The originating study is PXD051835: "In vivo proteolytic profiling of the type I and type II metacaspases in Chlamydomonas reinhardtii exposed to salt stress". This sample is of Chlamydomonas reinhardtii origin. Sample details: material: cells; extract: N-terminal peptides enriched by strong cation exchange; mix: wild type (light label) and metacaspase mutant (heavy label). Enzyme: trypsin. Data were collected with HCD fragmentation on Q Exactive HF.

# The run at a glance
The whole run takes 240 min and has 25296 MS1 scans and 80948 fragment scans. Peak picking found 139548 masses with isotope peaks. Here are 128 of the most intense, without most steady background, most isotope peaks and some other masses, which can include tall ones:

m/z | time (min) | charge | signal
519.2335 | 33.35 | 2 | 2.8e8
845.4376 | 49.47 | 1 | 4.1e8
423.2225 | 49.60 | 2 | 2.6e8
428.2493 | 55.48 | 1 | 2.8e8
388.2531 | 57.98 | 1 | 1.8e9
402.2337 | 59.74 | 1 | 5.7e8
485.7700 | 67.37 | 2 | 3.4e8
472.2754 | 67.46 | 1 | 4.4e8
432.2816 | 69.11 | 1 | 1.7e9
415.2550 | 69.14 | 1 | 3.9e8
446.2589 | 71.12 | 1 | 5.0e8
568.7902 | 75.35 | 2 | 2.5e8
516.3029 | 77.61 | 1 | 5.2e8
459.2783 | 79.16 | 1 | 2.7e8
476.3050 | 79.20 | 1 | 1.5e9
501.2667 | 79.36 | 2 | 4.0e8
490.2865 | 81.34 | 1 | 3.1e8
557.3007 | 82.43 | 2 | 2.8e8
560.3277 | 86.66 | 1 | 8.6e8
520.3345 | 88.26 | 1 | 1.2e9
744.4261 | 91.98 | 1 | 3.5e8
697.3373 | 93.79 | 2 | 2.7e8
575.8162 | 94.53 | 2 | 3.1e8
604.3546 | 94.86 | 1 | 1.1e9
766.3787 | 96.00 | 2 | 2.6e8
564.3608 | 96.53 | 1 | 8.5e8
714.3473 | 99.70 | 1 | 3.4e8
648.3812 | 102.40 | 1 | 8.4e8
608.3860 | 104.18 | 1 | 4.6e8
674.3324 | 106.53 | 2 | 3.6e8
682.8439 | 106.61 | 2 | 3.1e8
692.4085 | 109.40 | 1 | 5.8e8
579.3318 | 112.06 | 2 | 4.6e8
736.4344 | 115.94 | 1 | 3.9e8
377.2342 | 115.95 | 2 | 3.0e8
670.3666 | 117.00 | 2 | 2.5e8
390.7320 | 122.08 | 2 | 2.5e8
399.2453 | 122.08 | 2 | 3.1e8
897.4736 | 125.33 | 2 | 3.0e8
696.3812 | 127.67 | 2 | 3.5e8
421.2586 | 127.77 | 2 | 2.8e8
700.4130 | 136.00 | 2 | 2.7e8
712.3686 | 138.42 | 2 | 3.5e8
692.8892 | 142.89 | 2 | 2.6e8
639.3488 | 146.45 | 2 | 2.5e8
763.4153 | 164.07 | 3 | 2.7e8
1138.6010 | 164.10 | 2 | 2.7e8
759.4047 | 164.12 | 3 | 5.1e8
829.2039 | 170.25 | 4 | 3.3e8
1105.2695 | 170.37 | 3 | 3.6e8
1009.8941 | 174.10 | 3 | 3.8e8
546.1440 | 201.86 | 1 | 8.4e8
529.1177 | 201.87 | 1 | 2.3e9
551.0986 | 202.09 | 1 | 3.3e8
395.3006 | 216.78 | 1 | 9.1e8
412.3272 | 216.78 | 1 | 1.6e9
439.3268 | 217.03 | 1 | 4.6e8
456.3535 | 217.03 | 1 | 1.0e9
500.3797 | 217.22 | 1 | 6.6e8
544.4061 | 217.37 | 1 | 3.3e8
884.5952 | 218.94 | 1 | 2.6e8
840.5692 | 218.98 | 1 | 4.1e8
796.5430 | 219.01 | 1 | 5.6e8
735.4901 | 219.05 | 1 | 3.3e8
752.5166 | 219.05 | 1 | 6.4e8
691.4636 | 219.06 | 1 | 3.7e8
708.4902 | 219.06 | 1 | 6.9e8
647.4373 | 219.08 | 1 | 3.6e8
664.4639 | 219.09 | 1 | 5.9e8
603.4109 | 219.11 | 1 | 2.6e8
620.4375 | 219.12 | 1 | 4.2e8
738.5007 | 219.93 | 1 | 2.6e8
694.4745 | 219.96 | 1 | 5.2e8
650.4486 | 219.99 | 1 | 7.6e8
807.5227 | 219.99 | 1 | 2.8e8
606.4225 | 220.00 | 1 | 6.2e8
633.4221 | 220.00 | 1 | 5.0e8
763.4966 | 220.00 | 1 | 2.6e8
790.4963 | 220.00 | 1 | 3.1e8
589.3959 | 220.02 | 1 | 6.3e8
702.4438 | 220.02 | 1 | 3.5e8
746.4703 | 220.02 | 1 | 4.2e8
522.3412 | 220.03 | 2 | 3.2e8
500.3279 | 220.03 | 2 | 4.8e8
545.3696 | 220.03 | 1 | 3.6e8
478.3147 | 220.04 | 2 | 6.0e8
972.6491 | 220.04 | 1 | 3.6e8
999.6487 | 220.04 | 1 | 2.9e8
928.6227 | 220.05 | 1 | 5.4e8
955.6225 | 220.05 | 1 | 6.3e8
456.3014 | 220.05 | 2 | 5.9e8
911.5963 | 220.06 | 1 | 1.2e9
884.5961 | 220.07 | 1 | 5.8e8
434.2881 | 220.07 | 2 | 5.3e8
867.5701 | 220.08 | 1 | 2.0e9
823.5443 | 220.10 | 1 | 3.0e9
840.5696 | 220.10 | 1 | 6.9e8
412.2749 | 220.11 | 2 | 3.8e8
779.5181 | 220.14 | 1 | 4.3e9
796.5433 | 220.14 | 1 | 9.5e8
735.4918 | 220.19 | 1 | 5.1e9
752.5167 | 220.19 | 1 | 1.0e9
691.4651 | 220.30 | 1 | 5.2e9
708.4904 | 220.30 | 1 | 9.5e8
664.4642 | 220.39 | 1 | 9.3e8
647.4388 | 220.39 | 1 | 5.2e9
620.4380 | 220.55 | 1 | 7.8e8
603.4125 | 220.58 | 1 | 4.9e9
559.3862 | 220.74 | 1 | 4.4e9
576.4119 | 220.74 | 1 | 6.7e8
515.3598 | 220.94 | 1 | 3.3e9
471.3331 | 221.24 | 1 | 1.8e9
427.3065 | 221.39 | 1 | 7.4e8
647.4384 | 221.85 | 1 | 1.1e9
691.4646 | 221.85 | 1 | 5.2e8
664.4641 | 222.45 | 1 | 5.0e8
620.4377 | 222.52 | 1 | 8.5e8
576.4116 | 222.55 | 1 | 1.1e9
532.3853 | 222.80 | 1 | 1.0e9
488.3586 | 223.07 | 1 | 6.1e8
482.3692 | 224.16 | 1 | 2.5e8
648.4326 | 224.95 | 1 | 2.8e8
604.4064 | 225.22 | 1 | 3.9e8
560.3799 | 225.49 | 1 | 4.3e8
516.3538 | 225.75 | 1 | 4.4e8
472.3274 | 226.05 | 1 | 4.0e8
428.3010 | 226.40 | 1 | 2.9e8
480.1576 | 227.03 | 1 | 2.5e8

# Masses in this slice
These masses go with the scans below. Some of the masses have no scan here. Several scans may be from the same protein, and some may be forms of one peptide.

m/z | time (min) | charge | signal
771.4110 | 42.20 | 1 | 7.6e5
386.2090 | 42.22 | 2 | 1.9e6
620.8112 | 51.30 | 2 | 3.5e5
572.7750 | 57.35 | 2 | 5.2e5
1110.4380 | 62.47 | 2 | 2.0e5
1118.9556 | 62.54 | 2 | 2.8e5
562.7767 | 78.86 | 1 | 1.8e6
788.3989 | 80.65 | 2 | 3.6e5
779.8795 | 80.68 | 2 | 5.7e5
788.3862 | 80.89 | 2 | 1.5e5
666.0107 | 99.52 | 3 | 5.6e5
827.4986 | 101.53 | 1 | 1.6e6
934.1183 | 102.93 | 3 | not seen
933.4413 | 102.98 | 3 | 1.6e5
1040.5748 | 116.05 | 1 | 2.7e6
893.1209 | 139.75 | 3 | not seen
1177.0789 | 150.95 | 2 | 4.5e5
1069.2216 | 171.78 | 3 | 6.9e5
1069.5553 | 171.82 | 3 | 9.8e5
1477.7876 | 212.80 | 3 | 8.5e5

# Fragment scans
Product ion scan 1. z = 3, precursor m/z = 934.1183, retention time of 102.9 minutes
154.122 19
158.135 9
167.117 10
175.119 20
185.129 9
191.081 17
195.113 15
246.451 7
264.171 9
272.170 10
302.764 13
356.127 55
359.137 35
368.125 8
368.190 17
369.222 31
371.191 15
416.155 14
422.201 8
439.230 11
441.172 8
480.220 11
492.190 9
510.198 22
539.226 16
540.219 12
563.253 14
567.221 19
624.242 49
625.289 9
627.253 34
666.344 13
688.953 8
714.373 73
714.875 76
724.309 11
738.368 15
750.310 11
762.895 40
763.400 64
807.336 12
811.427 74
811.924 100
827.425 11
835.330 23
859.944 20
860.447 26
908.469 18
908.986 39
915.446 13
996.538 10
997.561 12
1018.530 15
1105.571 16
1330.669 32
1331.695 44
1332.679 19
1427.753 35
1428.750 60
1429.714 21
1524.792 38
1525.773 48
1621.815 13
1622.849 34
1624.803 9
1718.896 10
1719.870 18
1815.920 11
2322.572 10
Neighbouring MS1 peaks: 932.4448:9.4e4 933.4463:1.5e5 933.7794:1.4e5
Ranking: {"QPM(+15.99)PGGGPGGMPPPPPPGASGGGGGGPPLPPR via the M+2 peak": "90%"}
Source protein: Splicing factor 3A subunit 1 (CHLRE_06g307450v5, A0A2K3DRF1)
Explained peaks: 175.119 -> y(1) | 272.170 -> y(2) | 356.127 -> b(3)-NH3 | 359.137 -> internal M(+15.99)PGG | 369.222 -> y(3) | 510.198 -> b(5)-NH3 | 567.221 -> b(6)-NH3 | 624.242 -> b(7)-NH3 | 714.373 -> y(17)²⁺ | 714.875 -> y(17)²⁺ 13C | 762.895 -> y(18)²⁺ | 763.400 -> y(18)²⁺ 13C | 811.427 -> y(19)²⁺ | 811.924 -> y(19)²⁺ 13C | 835.330 -> b(10)-NH3 | 859.944 -> y(20)²⁺ | 860.447 -> y(20)²⁺ 13C | 908.469 -> y(21)²⁺ | 1018.530 -> y(12) | 1105.571 -> y(13) | 1330.669 -> y(16) | 1427.753 -> y(17) | 1428.750 -> y(17) 13C | 1524.792 -> y(18) | 1621.815 -> y(19) | 1718.896 -> y(20) | 1815.920 -> y(21)

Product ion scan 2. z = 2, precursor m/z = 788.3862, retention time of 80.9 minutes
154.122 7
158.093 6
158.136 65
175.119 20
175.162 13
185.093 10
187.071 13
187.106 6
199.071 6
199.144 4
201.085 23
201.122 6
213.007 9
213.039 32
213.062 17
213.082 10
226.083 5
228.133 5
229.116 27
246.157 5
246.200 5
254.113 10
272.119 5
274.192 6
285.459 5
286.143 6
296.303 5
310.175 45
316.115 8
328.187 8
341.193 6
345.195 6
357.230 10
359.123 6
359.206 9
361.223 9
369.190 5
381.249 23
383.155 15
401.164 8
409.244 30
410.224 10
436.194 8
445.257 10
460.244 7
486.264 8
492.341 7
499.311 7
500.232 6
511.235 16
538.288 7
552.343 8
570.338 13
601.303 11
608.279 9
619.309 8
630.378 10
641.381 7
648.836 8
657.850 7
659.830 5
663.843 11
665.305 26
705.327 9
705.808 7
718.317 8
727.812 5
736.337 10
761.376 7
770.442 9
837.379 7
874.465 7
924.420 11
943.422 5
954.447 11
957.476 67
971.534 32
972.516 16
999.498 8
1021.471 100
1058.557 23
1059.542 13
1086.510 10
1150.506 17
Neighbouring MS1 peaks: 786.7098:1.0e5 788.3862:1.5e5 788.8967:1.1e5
Ranking: {"QVVVEPSTAGTAGM(+15.99)GR": "90%"}
Source protein: RRM domain-containing protein (CHLRE_07g338900v5, A0A2K3DKE3)
Explained peaks: 158.093 -> y(1)-NH3 | 175.119 -> y(1) | 228.133 -> b(2) | 310.175 -> b(3)-NH3 | 328.187 -> internal VVE | 409.244 -> b(4)-NH3 | 436.194 -> y(4) | 511.235 -> y(11)²⁺ | 538.288 -> b(5)-NH3 | 601.303 -> y(7)-CH4SO | 608.279 -> y(6) | 665.305 -> y(7) | 718.317 -> y(8)-H2O | 736.337 -> y(8) | 837.379 -> y(9) | 924.420 -> y(10) | 957.476 -> y(11)-CH4SO | 1021.471 -> y(11) | 1086.510 -> y(12)-CH4SO | 1150.506 -> y(12)

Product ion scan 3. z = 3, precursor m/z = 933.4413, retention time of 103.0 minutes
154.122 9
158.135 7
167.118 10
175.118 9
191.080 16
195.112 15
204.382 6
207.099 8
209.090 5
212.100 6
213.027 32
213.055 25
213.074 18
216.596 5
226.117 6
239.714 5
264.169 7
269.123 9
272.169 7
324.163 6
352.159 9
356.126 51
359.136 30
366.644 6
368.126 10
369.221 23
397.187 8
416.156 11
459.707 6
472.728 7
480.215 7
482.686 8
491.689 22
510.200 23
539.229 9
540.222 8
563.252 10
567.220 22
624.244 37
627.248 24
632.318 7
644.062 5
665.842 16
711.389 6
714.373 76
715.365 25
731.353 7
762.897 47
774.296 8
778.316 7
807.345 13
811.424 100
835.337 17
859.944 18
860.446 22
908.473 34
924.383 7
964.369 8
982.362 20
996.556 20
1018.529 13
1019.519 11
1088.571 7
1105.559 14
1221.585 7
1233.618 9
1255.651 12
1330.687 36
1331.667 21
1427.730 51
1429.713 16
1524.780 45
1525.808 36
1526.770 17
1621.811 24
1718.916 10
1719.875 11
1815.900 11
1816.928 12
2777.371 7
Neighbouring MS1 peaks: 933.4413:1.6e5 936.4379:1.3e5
Ranking: {"QPM(+15.99)PGGGPGGMPPPPPPGASGGGGGGPPLPPR": "90%"}
Source protein: Splicing factor 3A subunit 1 (CHLRE_06g307450v5, A0A2K3DRF1)
Explained peaks: 167.118 -> internal PP-CO | 175.118 -> y(1) | 195.112 -> internal PP | 209.090 -> b(2)-NH3 | 212.100 -> internal PGG | 226.117 -> b(2) | 269.123 -> internal PGGG | 272.169 -> y(2) | 356.126 -> b(3)-NH3 | 359.136 -> internal M(+15.99)PGG | 369.221 -> y(3) | 510.200 -> b(5)-NH3 | 567.220 -> b(6)-NH3 | 624.244 -> b(7)-NH3 | 665.842 -> y(16)²⁺ | 714.373 -> y(17)²⁺ | 762.897 -> y(18)²⁺ | 778.316 -> b(9)-NH3 | 811.424 -> y(19)²⁺ | 835.337 -> b(10)-NH3 | 859.944 -> y(20)²⁺ | 860.446 -> y(20)²⁺ 13C | 908.473 -> y(21)²⁺ | 1018.529 -> y(12) | 1105.559 -> y(13) | 1233.618 -> y(15) | 1330.687 -> y(16) | 1427.730 -> y(17) | 1524.780 -> y(18) | 1621.811 -> y(19)

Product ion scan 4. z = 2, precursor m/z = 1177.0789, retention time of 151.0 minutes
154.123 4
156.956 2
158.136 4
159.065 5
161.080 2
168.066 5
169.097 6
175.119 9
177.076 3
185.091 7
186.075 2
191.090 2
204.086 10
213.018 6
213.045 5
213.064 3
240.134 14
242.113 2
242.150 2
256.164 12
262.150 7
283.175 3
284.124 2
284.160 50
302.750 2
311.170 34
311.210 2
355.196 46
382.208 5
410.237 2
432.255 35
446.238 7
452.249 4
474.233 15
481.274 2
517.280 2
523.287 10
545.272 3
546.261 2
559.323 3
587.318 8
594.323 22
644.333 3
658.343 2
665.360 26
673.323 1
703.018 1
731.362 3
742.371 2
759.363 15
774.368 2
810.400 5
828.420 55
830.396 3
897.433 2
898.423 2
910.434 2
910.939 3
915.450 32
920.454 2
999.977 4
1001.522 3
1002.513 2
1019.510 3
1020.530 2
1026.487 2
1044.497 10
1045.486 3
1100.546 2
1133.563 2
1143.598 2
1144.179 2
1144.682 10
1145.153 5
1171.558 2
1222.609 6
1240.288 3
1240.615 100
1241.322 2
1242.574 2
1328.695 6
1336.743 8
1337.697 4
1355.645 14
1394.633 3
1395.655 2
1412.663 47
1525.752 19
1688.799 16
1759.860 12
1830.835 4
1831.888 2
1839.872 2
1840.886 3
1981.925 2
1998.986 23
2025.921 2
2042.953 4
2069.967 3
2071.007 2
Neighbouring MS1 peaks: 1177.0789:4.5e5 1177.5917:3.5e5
Ranking: {"(+42.01)-AAVAPAAAYLGDPVESPPSDGISR": "99%"}
Source protein: Uncharacterized protein (CHLRE_04g215750v5, A0A2K3DTR4)
Explained peaks: 169.097 -> internal AP | 175.119 -> y(1) | 185.091 -> b(2) | 240.134 -> internal APA | 242.150 -> internal AVA | 256.164 -> a(3) | 262.150 -> y(2) | 284.160 -> b(3) | 311.170 -> internal APAA | 355.196 -> b(4) | 432.255 -> y(4) | 452.249 -> b(5) | 474.233 -> internal PAAAY | 523.287 -> b(6) | 587.318 -> internal PAAAYL | 594.323 -> b(7) | 665.360 -> b(8) | 731.362 -> y(7) | 828.420 -> b(9) | 897.433 -> y(9)-H2O | 898.423 -> y(9)-NH3 | 915.450 -> y(9) | 1026.487 -> y(10)-H2O | 1044.497 -> y(10) | 1222.609 -> y(12)-H2O | 1240.615 -> y(12) | 1355.645 -> y(13) | 1412.663 -> y(14) | 1525.752 -> b(16) | 1688.799 -> y(16) | 1759.860 -> y(17) | 1981.925 -> y(20)-NH3 | 1998.986 -> y(20)

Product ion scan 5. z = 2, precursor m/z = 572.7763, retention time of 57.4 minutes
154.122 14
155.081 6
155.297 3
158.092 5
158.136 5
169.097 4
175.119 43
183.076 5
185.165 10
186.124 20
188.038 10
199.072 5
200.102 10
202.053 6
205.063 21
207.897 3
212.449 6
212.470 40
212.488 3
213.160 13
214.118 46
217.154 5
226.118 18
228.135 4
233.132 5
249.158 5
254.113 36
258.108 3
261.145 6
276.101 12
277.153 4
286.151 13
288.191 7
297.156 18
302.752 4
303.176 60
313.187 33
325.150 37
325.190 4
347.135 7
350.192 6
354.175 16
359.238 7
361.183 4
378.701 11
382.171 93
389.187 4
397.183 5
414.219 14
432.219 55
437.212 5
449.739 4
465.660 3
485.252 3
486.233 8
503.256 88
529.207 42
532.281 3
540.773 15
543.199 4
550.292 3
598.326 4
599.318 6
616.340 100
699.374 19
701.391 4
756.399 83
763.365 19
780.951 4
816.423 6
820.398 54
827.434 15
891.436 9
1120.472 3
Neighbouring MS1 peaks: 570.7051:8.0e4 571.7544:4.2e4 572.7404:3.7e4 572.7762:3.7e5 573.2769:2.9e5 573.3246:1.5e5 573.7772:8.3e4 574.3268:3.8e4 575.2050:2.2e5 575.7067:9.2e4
Ranking: {"(-17.03)-QAAAGM(+15.99)LAEQR": "99%"}
Source protein: Uncharacterized protein (CHLRE_02g103400v5, A0A2K3E2H0)
Explained peaks: 155.081 -> a(2) | 158.092 -> y(1)-NH3 | 175.119 -> y(1) | 183.076 -> b(2) | 200.102 -> internal AAG | 205.063 -> internal GM(+15.99) | 214.118 -> internal AAA | 226.118 -> a(3) | 254.113 -> b(3) | 258.108 -> internal EQ | 276.101 -> internal AGM(+15.99) | 286.151 -> y(2)-NH3 | 297.156 -> a(4) | 303.176 -> y(2) | 325.150 -> b(4) | 347.135 -> internal AAGM(+15.99) | 354.175 -> a(5) | 382.171 -> b(5) | 389.187 -> internal AGM(+15.99)L | 432.219 -> y(3) | 437.212 -> y(8)-H2O²⁺ | 486.233 -> y(4)-NH3 | 503.256 -> y(4) | 529.207 -> b(6) | 540.773 -> p-CH4SO²⁺ | 598.326 -> y(5)-H2O | 599.318 -> y(5)-NH3 | 616.340 -> y(5) | 699.374 -> y(6)-CH4SO | 756.399 -> y(7)-CH4SO | 820.398 -> y(7) | 827.434 -> y(8)-CH4SO | 891.436 -> y(8)

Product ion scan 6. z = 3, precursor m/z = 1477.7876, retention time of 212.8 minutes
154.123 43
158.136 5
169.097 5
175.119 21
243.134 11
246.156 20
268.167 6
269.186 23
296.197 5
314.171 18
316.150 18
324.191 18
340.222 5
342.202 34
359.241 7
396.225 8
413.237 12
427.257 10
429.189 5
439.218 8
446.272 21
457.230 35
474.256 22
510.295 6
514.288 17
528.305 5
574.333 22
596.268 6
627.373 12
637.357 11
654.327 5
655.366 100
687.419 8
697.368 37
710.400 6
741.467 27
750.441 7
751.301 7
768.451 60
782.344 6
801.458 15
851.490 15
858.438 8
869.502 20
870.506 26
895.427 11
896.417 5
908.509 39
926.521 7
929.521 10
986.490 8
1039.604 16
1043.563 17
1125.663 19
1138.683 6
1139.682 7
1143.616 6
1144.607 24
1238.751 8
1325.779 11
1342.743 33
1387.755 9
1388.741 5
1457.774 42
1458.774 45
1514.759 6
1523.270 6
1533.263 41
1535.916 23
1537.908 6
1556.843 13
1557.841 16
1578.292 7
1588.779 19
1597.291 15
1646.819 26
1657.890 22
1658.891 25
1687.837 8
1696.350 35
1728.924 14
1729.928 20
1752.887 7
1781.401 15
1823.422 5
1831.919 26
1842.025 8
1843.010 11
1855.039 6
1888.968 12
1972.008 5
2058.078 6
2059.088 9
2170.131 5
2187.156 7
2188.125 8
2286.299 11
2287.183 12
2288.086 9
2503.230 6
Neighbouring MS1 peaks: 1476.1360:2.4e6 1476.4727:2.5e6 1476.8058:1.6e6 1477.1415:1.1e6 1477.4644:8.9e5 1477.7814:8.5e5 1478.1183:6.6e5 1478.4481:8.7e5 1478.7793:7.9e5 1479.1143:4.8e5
Ranking: no peptide assigned

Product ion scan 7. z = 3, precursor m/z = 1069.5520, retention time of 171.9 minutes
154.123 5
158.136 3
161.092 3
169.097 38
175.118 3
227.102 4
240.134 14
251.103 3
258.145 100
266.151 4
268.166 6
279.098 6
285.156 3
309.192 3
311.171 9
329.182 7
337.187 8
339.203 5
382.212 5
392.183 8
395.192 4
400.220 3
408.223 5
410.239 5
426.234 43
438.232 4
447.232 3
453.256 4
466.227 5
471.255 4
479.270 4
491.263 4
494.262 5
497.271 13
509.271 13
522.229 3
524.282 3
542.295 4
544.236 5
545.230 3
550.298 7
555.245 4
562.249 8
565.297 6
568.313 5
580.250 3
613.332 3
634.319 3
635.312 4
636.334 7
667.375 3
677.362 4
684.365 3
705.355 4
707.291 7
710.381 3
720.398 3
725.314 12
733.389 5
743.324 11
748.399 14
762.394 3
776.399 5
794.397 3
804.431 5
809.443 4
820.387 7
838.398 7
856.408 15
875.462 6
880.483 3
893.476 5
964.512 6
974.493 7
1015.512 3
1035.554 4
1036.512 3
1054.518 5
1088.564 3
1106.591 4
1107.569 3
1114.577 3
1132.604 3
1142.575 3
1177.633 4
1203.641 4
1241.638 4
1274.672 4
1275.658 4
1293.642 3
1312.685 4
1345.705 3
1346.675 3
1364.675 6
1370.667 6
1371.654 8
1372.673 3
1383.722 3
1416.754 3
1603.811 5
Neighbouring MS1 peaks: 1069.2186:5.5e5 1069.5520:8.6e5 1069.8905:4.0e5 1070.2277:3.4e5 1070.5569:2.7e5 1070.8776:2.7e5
Ranking: {"DYLSTYLPTPAAAPAAPEPAVAASAVAAAAPAPAA via the M+1 peak": "99%"}
Source protein: glycerol-3-phosphate dehydrogenase (CHLRE_13g577450v5, A0A2K3D061)
Explained peaks: 161.092 -> y(2) | 169.097 -> internal PA | 227.102 -> internal PE | 240.134 -> y(3)-H2O | 251.103 -> a(2) | 258.145 -> y(3) | 266.151 -> internal PAP | 268.166 -> internal PAV | 279.098 -> b(2) | 285.156 -> internal AAAA | 311.171 -> y(4)-H2O | 329.182 -> y(4) | 337.187 -> internal PAAP | 339.203 -> internal PAVA | 392.183 -> b(3) | 395.192 -> internal APEP | 408.223 -> internal PAAAP | 410.239 -> internal PAVAA | 426.234 -> y(5) | 438.232 -> internal PTPAA | 466.227 -> internal PAAPE | 494.262 -> internal PEPAV | 497.271 -> y(6) | 509.271 -> internal PTPAAA | 562.249 -> b(5)-H2O | 565.297 -> internal PEPAVA | 568.313 -> y(7) | 710.381 -> y(9) | 725.314 -> b(6)-H2O | 743.324 -> b(6) | 809.443 -> y(10) | 838.398 -> b(7)-H2O | 856.408 -> b(7) | 880.483 -> y(11) | 1036.512 -> b(9)-H2O | 1054.518 -> b(9) | 1293.642 -> b(12) | 1346.675 -> b(13)-H2O | 1364.675 -> b(13) | 1603.811 -> b(16)

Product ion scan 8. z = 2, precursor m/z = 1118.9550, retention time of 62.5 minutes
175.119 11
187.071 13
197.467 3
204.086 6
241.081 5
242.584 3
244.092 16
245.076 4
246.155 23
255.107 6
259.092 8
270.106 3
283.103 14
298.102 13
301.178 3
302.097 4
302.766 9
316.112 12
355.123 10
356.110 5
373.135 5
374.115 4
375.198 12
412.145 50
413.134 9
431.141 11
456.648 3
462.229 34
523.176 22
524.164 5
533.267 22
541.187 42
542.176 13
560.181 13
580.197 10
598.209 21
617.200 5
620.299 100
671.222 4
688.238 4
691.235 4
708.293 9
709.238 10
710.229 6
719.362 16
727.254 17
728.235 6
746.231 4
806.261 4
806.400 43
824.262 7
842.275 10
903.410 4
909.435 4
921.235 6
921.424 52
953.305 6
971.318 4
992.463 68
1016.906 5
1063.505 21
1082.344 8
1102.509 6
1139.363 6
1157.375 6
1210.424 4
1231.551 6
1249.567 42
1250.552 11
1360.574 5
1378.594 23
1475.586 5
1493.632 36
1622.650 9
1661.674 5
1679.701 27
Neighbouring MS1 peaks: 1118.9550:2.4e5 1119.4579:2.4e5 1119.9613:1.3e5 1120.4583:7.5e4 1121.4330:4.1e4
Ranking: {"QGGGEEGEDEEGAADSVSASEAR": "99%"}
Source protein: Uncharacterized protein (CHLRE_06g259600v5, A0A2K3DMM6)
Explained peaks: 175.119 -> y(1) | 187.071 -> internal GE | 241.081 -> internal EE-H2O | 244.092 -> internal GGE | 245.076 -> internal ED | 246.155 -> y(2) | 259.092 -> internal EE | 283.103 -> b(4)-NH3 | 298.102 -> internal GEE-H2O | 302.097 -> internal GED | 316.112 -> internal GEE | 373.135 -> internal GGEE | 375.198 -> y(3) | 412.145 -> b(5)-NH3 | 431.141 -> internal EGED | 462.229 -> y(4) | 533.267 -> y(5) | 541.187 -> b(6)-NH3 | 598.209 -> b(7)-NH3 | 620.299 -> y(6) | 719.362 -> y(7) | 727.254 -> b(8)-NH3 | 806.400 -> y(8) | 842.275 -> b(9)-NH3 | 903.410 -> y(9)-H2O | 921.424 -> y(9) | 971.318 -> b(10)-NH3 | 992.463 -> y(10) | 1063.505 -> y(11) | 1102.509 -> y(12)-H2O | 1157.375 -> b(12)-NH3 | 1231.551 -> y(13)-H2O | 1249.567 -> y(13) | 1378.594 -> y(14) | 1493.632 -> y(15) | 1661.674 -> y(17)-H2O | 1679.701 -> y(17)

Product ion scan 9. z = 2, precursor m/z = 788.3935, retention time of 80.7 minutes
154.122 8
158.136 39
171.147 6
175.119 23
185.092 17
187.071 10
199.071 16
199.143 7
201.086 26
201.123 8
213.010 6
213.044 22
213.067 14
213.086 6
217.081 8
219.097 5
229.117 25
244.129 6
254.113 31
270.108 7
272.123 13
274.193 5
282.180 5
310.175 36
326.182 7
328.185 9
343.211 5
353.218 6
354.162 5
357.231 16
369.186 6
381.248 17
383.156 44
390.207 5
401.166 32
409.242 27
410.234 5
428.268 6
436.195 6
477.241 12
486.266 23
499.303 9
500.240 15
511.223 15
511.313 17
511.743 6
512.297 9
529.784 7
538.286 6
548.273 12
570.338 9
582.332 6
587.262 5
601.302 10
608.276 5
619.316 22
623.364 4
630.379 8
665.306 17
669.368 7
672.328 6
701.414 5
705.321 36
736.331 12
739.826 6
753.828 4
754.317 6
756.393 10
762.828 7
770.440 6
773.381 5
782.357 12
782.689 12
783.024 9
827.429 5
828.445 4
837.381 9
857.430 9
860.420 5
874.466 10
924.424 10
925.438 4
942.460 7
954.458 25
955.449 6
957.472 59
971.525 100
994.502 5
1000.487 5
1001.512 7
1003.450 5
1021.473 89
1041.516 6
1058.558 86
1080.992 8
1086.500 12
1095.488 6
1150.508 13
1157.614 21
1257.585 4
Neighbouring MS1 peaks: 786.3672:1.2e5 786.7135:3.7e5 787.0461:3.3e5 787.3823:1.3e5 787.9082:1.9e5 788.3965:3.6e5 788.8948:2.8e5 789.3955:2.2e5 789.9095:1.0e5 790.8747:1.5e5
The same precursor as scan 2 and at about the same time. The peaks in common include that scan's y(4), y(6), y(7), y(8), y(9), y(10), y(11) and y(12).
Ranking: {"QVVVEPSTAGTAGM(+15.99)GR": "99%"}
Source protein: RRM domain-containing protein (CHLRE_07g338900v5, A0A2K3DKE3)
Explained peaks: 175.119 -> y(1) | 310.175 -> b(3)-NH3 | 409.242 -> b(4)-NH3 | 436.195 -> y(4) | 538.286 -> b(5)-NH3 | 601.302 -> y(7)-CH4SO | 608.276 -> y(6) | 665.306 -> y(7) | 736.331 -> y(8) | 756.393 -> p-CH4SO²⁺ | 773.381 -> y(9)-CH4SO | 837.381 -> y(9) | 860.420 -> y(10)-CH4SO | 924.424 -> y(10) | 957.472 -> y(11)-CH4SO | 1003.450 -> y(11)-H2O | 1021.473 -> y(11) | 1150.508 -> y(12)

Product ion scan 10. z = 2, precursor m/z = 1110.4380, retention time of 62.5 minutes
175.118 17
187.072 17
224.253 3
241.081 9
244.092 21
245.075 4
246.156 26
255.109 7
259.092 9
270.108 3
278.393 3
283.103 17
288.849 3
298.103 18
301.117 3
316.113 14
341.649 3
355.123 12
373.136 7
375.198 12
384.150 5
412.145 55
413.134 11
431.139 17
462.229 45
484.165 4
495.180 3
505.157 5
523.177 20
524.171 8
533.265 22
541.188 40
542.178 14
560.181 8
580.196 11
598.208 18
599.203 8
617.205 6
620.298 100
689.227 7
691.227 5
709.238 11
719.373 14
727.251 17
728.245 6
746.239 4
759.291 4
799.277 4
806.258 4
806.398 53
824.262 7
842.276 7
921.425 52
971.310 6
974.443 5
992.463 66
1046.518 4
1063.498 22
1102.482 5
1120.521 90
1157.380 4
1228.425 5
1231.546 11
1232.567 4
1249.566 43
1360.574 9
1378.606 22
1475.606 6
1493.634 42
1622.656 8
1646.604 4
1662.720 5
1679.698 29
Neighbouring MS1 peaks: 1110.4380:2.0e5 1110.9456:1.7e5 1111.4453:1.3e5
Against scan 8, the neutral mass is about 17.03 Da lighter. Shared peaks include scan 8's y(8), y(9), y(10), y(11), y(13), y(14), y(15) and y(17).
Ranking: {"(-17.03)-QGGGEEGEDEEGAADSVSASEAR": "99%"}
Source protein: Uncharacterized protein (CHLRE_06g259600v5, A0A2K3DMM6)
Explained peaks: 175.118 -> y(1) | 187.072 -> internal GE | 241.081 -> internal EE-H2O | 244.092 -> internal GGE | 245.075 -> internal ED | 246.156 -> y(2) | 255.109 -> a(4) | 259.092 -> internal EE | 283.103 -> b(4) | 298.103 -> internal GEE-H2O | 316.113 -> internal GEE | 373.136 -> internal GGEE | 375.198 -> y(3) | 384.150 -> a(5) | 412.145 -> b(5) | 431.139 -> internal EGED | 462.229 -> y(4) | 523.177 -> b(6)-H2O | 533.265 -> y(5) | 541.188 -> b(6) | 580.196 -> b(7)-H2O | 598.208 -> b(7) | 620.298 -> y(6) | 709.238 -> b(8)-H2O | 719.373 -> y(7) | 727.251 -> b(8) | 806.398 -> y(8) | 824.262 -> b(9)-H2O | 842.276 -> b(9) | 921.425 -> y(9) | 974.443 -> y(10)-H2O | 992.463 -> y(10) | 1063.498 -> y(11) | 1120.521 -> y(12) | 1157.380 -> b(12) | 1228.425 -> b(13) | 1231.546 -> y(13)-H2O | 1249.566 -> y(13) | 1378.606 -> y(14) | 1493.634 -> y(15) | 1679.698 -> y(17)

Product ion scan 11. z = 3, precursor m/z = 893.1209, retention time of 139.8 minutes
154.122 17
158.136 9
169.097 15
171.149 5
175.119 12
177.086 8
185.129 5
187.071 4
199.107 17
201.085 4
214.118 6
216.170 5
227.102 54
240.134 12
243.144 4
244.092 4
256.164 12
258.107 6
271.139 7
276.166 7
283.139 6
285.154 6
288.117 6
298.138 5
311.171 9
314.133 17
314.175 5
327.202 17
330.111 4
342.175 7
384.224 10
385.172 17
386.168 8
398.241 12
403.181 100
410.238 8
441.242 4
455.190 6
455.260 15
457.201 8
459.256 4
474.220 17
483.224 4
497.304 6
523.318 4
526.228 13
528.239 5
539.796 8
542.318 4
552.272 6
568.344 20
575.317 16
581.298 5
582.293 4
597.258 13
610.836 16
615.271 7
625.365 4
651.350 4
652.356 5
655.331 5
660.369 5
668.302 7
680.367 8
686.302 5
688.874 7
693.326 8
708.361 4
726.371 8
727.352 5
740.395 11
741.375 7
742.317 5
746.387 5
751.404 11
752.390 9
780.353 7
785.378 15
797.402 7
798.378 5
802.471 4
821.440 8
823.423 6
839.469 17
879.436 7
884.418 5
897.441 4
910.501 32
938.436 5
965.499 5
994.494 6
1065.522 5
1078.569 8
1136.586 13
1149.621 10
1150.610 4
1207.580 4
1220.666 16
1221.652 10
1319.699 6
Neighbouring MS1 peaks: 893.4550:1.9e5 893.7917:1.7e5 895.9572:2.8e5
Ranking: {"ALAAAGLGDVAPAAAVGGGVAGGEAAASAPESA": "99%"}
Source protein: Uncharacterized protein (CHLRE_04g228650v5, A0A2K3DUU4)
Explained peaks: 177.086 -> y(2) | 185.129 -> b(2) | 214.118 -> internal AAA | 240.134 -> internal APA | 244.092 -> internal GGE | 256.164 -> b(3) | 258.107 -> internal GEA | 271.139 -> internal AAAG | 285.154 -> internal AVGG | 288.117 -> y(3)-H2O | 298.138 -> internal APE | 311.171 -> internal APAA | 314.133 -> internal PES | 327.202 -> b(4) | 385.172 -> y(4)-H2O | 398.241 -> b(5) | 403.181 -> y(4) | 410.238 -> internal PAAAV | 455.260 -> b(6) | 474.220 -> y(5) | 568.344 -> b(7) | 625.365 -> b(8) | 740.395 -> b(9) | 821.440 -> b(10)-H2O | 839.469 -> b(10) | 910.501 -> b(11) | 1078.569 -> b(13) | 1149.621 -> b(14) | 1220.666 -> b(15)

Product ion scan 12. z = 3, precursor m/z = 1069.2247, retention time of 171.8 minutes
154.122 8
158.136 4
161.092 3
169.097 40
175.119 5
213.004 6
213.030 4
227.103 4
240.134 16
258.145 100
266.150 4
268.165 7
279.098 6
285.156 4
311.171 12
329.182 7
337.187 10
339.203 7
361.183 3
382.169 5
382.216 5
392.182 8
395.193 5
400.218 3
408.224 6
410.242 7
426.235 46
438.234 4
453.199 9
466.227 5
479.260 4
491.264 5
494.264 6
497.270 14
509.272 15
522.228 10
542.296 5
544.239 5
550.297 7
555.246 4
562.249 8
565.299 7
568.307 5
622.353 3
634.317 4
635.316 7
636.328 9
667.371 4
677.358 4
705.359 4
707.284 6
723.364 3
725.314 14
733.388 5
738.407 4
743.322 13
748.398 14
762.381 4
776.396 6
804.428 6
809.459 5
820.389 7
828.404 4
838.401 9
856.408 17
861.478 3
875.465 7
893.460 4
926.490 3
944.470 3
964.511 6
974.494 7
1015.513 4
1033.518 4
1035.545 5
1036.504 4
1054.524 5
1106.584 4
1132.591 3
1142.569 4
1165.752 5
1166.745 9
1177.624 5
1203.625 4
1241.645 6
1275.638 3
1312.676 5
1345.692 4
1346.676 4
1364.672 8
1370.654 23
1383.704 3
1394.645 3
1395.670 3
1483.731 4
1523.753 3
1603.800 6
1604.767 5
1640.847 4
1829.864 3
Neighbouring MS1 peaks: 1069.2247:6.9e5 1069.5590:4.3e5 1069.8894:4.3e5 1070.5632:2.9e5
Ranking: {"DYLSTYLPTPAAAPAAPEPAVAASAVAAAAPAPAA": "90%"}
Source protein: glycerol-3-phosphate dehydrogenase (CHLRE_13g577450v5, A0A2K3D061)
Explained peaks: 161.092 -> y(2) | 240.134 -> y(3)-H2O | 258.145 -> y(3) | 266.150 -> internal PAP | 268.165 -> internal PAV | 279.098 -> b(2) | 285.156 -> internal AAAA | 311.171 -> y(4)-H2O | 329.182 -> y(4) | 337.187 -> internal PAAP | 339.203 -> internal PAVA | 392.182 -> b(3) | 395.193 -> internal APEP | 408.224 -> internal PAAAP | 410.242 -> internal PAVAA | 426.235 -> y(5) | 438.234 -> internal PTPAA | 466.227 -> internal PAAPE | 479.260 -> internal PAAAPA | 494.264 -> internal PEPAV | 497.270 -> y(6) | 509.272 -> internal PTPAAA | 562.249 -> b(5)-H2O | 565.299 -> internal PEPAVA | 568.307 -> y(7) | 725.314 -> b(6)-H2O | 743.322 -> b(6) | 809.459 -> y(10) | 838.401 -> b(7)-H2O | 856.408 -> b(7) | 1036.504 -> b(9)-H2O | 1364.672 -> b(13) | 1603.800 -> b(16)

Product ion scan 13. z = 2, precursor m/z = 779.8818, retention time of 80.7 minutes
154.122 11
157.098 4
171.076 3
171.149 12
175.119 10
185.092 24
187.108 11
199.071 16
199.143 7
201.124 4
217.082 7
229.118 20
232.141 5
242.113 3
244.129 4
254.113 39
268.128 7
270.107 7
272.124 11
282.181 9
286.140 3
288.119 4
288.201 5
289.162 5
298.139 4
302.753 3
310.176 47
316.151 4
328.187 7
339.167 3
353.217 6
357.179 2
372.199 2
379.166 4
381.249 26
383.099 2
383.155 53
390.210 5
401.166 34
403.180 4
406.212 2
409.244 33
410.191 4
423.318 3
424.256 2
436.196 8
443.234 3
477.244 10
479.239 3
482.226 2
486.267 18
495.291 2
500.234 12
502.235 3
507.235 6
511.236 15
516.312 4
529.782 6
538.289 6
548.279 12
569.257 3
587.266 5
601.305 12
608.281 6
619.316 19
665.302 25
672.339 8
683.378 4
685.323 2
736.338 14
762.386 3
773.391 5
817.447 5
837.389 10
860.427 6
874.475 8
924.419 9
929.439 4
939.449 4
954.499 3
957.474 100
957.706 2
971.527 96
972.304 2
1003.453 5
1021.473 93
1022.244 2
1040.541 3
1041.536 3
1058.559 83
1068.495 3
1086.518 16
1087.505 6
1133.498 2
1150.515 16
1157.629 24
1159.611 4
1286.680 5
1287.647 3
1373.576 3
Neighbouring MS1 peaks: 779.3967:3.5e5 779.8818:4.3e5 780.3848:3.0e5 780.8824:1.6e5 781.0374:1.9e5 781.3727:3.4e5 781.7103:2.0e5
Against scan 2, the neutral mass is about 17.01 Da lighter. Shared peaks include that scan's y(6), y(7), y(8), y(9), y(10), y(11), y(11)²⁺ and y(12).
Ranking: {"(-17.03)-QVVVEPSTAGTAGM(+15.99)GR": "99%"}
Source protein: RRM domain-containing protein (CHLRE_07g338900v5, A0A2K3DKE3)
Explained peaks: 175.119 -> y(1) | 232.141 -> y(2) | 268.128 -> internal PST-H2O | 282.181 -> a(3) | 286.140 -> internal PST | 310.176 -> b(3) | 328.187 -> internal VVE | 357.179 -> internal PSTA | 372.199 -> y(4)-CH4SO | 381.249 -> a(4) | 409.244 -> b(4) | 410.191 -> y(9)-H2O²⁺ | 436.196 -> y(4) | 443.234 -> y(5)-CH4SO | 479.239 -> y(11)-CH4SO²⁺ | 502.235 -> y(11)-H2O²⁺ | 507.235 -> y(5) | 511.236 -> y(11)²⁺ | 538.289 -> b(5) | 601.305 -> y(7)-CH4SO | 608.281 -> y(6) | 665.302 -> y(7) | 672.339 -> y(8)-CH4SO | 736.338 -> y(8) | 773.391 -> y(9)-CH4SO | 837.389 -> y(9) | 924.419 -> y(10) | 957.474 -> y(11)-CH4SO | 1003.453 -> y(11)-H2O | 1021.473 -> y(11) | 1086.518 -> y(12)-CH4SO | 1133.498 -> y(12)-NH3 | 1150.515 -> y(12)

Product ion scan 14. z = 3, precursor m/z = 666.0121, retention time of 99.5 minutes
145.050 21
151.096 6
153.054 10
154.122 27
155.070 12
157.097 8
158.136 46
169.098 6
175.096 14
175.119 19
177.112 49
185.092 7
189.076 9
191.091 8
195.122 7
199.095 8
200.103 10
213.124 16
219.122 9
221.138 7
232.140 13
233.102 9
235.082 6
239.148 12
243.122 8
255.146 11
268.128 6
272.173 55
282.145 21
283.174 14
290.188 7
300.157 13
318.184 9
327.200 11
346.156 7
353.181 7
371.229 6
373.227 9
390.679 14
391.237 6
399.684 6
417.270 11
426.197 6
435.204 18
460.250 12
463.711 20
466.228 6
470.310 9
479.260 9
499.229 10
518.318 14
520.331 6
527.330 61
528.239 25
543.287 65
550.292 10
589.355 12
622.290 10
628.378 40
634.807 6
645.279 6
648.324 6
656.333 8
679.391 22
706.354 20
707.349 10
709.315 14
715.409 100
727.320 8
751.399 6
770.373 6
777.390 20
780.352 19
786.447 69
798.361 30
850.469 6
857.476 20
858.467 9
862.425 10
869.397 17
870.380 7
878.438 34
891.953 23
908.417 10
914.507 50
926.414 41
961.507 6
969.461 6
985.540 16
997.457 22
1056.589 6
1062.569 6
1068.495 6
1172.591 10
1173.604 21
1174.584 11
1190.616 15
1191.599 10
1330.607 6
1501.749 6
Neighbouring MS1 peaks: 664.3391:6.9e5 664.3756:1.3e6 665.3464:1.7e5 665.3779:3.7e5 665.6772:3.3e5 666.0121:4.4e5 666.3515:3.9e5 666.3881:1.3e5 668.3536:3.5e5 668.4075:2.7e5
Ranking: {"(+43.01)-AVAEAAGGAGAAAAAAAAAKAGAGR": "35%", "other": "65%"}
Source protein: glycerol-3-phosphate dehydrogenase (CHLRE_13g577450v5, A0A2K3D061), if the peptide is right
Explained peaks: 175.119 -> y(1) | 232.140 -> y(2) | 770.373 -> a(10) | 780.352 -> b(10)-H2O | 798.361 -> b(10) | 869.397 -> b(11) | 891.953 -> y(23)²⁺ | 914.507 -> y(11) | 985.540 -> y(12) | 1056.589 -> y(13)

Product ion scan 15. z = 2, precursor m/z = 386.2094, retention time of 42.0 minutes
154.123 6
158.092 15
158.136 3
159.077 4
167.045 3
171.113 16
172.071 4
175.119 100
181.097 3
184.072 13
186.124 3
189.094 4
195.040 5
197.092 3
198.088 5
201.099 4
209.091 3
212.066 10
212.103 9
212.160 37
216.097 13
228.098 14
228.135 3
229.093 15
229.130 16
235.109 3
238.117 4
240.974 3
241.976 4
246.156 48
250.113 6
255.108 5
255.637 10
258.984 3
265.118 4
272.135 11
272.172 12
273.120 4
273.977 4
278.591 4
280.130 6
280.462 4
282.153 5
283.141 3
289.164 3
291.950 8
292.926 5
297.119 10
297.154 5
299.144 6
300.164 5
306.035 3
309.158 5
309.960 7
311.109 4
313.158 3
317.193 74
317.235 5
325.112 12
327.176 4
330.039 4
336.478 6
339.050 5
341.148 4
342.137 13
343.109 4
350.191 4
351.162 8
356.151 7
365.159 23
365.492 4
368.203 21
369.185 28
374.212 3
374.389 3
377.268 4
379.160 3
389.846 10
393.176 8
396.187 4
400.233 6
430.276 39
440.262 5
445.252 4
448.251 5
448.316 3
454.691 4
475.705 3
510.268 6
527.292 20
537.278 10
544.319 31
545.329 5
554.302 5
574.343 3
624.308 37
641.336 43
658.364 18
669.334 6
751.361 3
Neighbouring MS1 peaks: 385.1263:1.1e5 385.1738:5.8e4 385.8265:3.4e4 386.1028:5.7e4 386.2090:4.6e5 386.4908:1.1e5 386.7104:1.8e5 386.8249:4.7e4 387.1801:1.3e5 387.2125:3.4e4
Ranking: {"(+42.01)-ANNLAAR": "99%"}
Source protein: YbaK/aminoacyl-tRNA synthetase-associated domain-containing protein (CHLRE_07g338250v5, A8JCE5)
Explained peaks: 158.092 -> y(1)-NH3 | 175.119 -> y(1) | 201.099 -> internal NN-CO | 228.098 -> b(2) | 228.135 -> internal NL | 229.093 -> internal NN | 229.130 -> y(2)-NH3 | 246.156 -> y(2) | 300.164 -> y(3)-NH3 | 317.193 -> y(3) | 325.112 -> b(3)-NH3 | 342.137 -> b(3) | 430.276 -> y(4) | 527.292 -> y(5)-NH3 | 544.319 -> y(5) | 641.336 -> y(6)-NH3 | 658.364 -> y(6)

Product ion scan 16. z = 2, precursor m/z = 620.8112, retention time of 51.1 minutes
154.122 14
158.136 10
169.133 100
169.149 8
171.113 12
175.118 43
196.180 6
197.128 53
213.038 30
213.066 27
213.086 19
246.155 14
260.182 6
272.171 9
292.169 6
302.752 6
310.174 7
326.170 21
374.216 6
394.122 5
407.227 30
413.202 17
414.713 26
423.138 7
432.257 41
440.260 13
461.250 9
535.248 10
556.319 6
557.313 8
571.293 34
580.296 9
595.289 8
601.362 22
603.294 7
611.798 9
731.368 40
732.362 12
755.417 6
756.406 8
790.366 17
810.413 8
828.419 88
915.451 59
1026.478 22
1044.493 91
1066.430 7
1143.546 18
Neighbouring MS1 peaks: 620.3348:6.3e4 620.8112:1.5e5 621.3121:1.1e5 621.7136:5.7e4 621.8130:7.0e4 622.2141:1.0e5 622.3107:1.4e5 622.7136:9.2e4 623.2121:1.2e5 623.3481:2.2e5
Relative to scan 4, the neutral mass is about 1112.54 Da lighter. Recurring here: scan 4's y(1), y(4), y(7), y(9) and y(10).
Ranking: {"PVESPPSDGISR": "99%"}
Source protein: Uncharacterized protein (CHLRE_04g215750v5, A0A2K3DTR4)
Explained peaks: 169.133 -> a(2) | 171.113 -> internal GI | 175.118 -> y(1) | 197.128 -> b(2) | 326.170 -> b(3) | 413.202 -> b(4) | 414.713 -> y(8)²⁺ | 432.257 -> y(4) | 731.368 -> y(7) | 810.413 -> y(8)-H2O | 828.419 -> y(8) | 915.451 -> y(9) | 1026.478 -> y(10)-H2O | 1044.493 -> y(10)

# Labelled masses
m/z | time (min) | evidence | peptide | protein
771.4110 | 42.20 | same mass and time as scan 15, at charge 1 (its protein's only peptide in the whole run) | (+42.01)-ANNLAAR | YbaK/aminoacyl-tRNA synthetase-associated domain-containing protein (A8JCE5) (rests on one peptide)
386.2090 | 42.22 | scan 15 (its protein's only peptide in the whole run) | (+42.01)-ANNLAAR | YbaK/aminoacyl-tRNA synthetase-associated domain-containing protein (A8JCE5) (rests on one peptide)
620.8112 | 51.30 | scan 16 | PVESPPSDGISR | Uncharacterized protein (A0A2K3DTR4)
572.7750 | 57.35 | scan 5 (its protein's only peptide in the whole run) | (-17.03)-QAAAGM(+15.99)LAEQR | Uncharacterized protein (A0A2K3E2H0) (rests on one peptide)
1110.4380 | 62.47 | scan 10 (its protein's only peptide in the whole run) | (-17.03)-QGGGEEGEDEEGAADSVSASEAR | Uncharacterized protein (A0A2K3DMM6) (rests on one peptide)
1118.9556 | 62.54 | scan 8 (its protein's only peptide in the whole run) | QGGGEEGEDEEGAADSVSASEAR | Uncharacterized protein (A0A2K3DMM6) (rests on one peptide)
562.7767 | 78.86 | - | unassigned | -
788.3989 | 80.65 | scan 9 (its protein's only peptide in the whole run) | QVVVEPSTAGTAGM(+15.99)GR | RRM domain-containing protein (A0A2K3DKE3) (rests on one peptide)
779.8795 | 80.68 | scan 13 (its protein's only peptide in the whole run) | (-17.03)-QVVVEPSTAGTAGM(+15.99)GR | RRM domain-containing protein (A0A2K3DKE3) (rests on one peptide)
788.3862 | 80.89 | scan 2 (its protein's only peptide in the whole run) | QVVVEPSTAGTAGM(+15.99)GR | RRM domain-containing protein (A0A2K3DKE3) (rests on one peptide)
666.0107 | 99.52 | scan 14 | (+43.01)-AVAEAAGGAGAAAAAAAAAKAGAGR (only a guess) | glycerol-3-phosphate dehydrogenase (A0A2K3D061), if the peptide is right
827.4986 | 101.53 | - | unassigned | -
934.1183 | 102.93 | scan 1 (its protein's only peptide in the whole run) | QPM(+15.99)PGGGPGGMPPPPPPGASGGGGGGPPLPPR via the M+2 peak | Splicing factor 3A subunit 1 (A0A2K3DRF1) (rests on one peptide)
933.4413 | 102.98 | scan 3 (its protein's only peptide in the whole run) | QPM(+15.99)PGGGPGGMPPPPPPGASGGGGGGPPLPPR | Splicing factor 3A subunit 1 (A0A2K3DRF1) (rests on one peptide)
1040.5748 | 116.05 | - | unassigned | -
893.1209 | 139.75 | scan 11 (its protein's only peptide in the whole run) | ALAAAGLGDVAPAAAVGGGVAGGEAAASAPESA | Uncharacterized protein (A0A2K3DUU4) (rests on one peptide)
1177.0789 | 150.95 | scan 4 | (+42.01)-AAVAPAAAYLGDPVESPPSDGISR | Uncharacterized protein (A0A2K3DTR4)
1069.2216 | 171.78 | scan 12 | DYLSTYLPTPAAAPAAPEPAVAASAVAAAAPAPAA | glycerol-3-phosphate dehydrogenase (A0A2K3D061)
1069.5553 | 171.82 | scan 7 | DYLSTYLPTPAAAPAAPEPAVAASAVAAAAPAPAA via the M+1 peak | glycerol-3-phosphate dehydrogenase (A0A2K3D061)
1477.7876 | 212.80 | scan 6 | unassigned | -

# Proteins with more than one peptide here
- Scans 4 and 16: 2 peptides of Uncharacterized protein (CHLRE_04g215750v5, A0A2K3DTR4). These scans cover residues 2-25 of its 342 residues.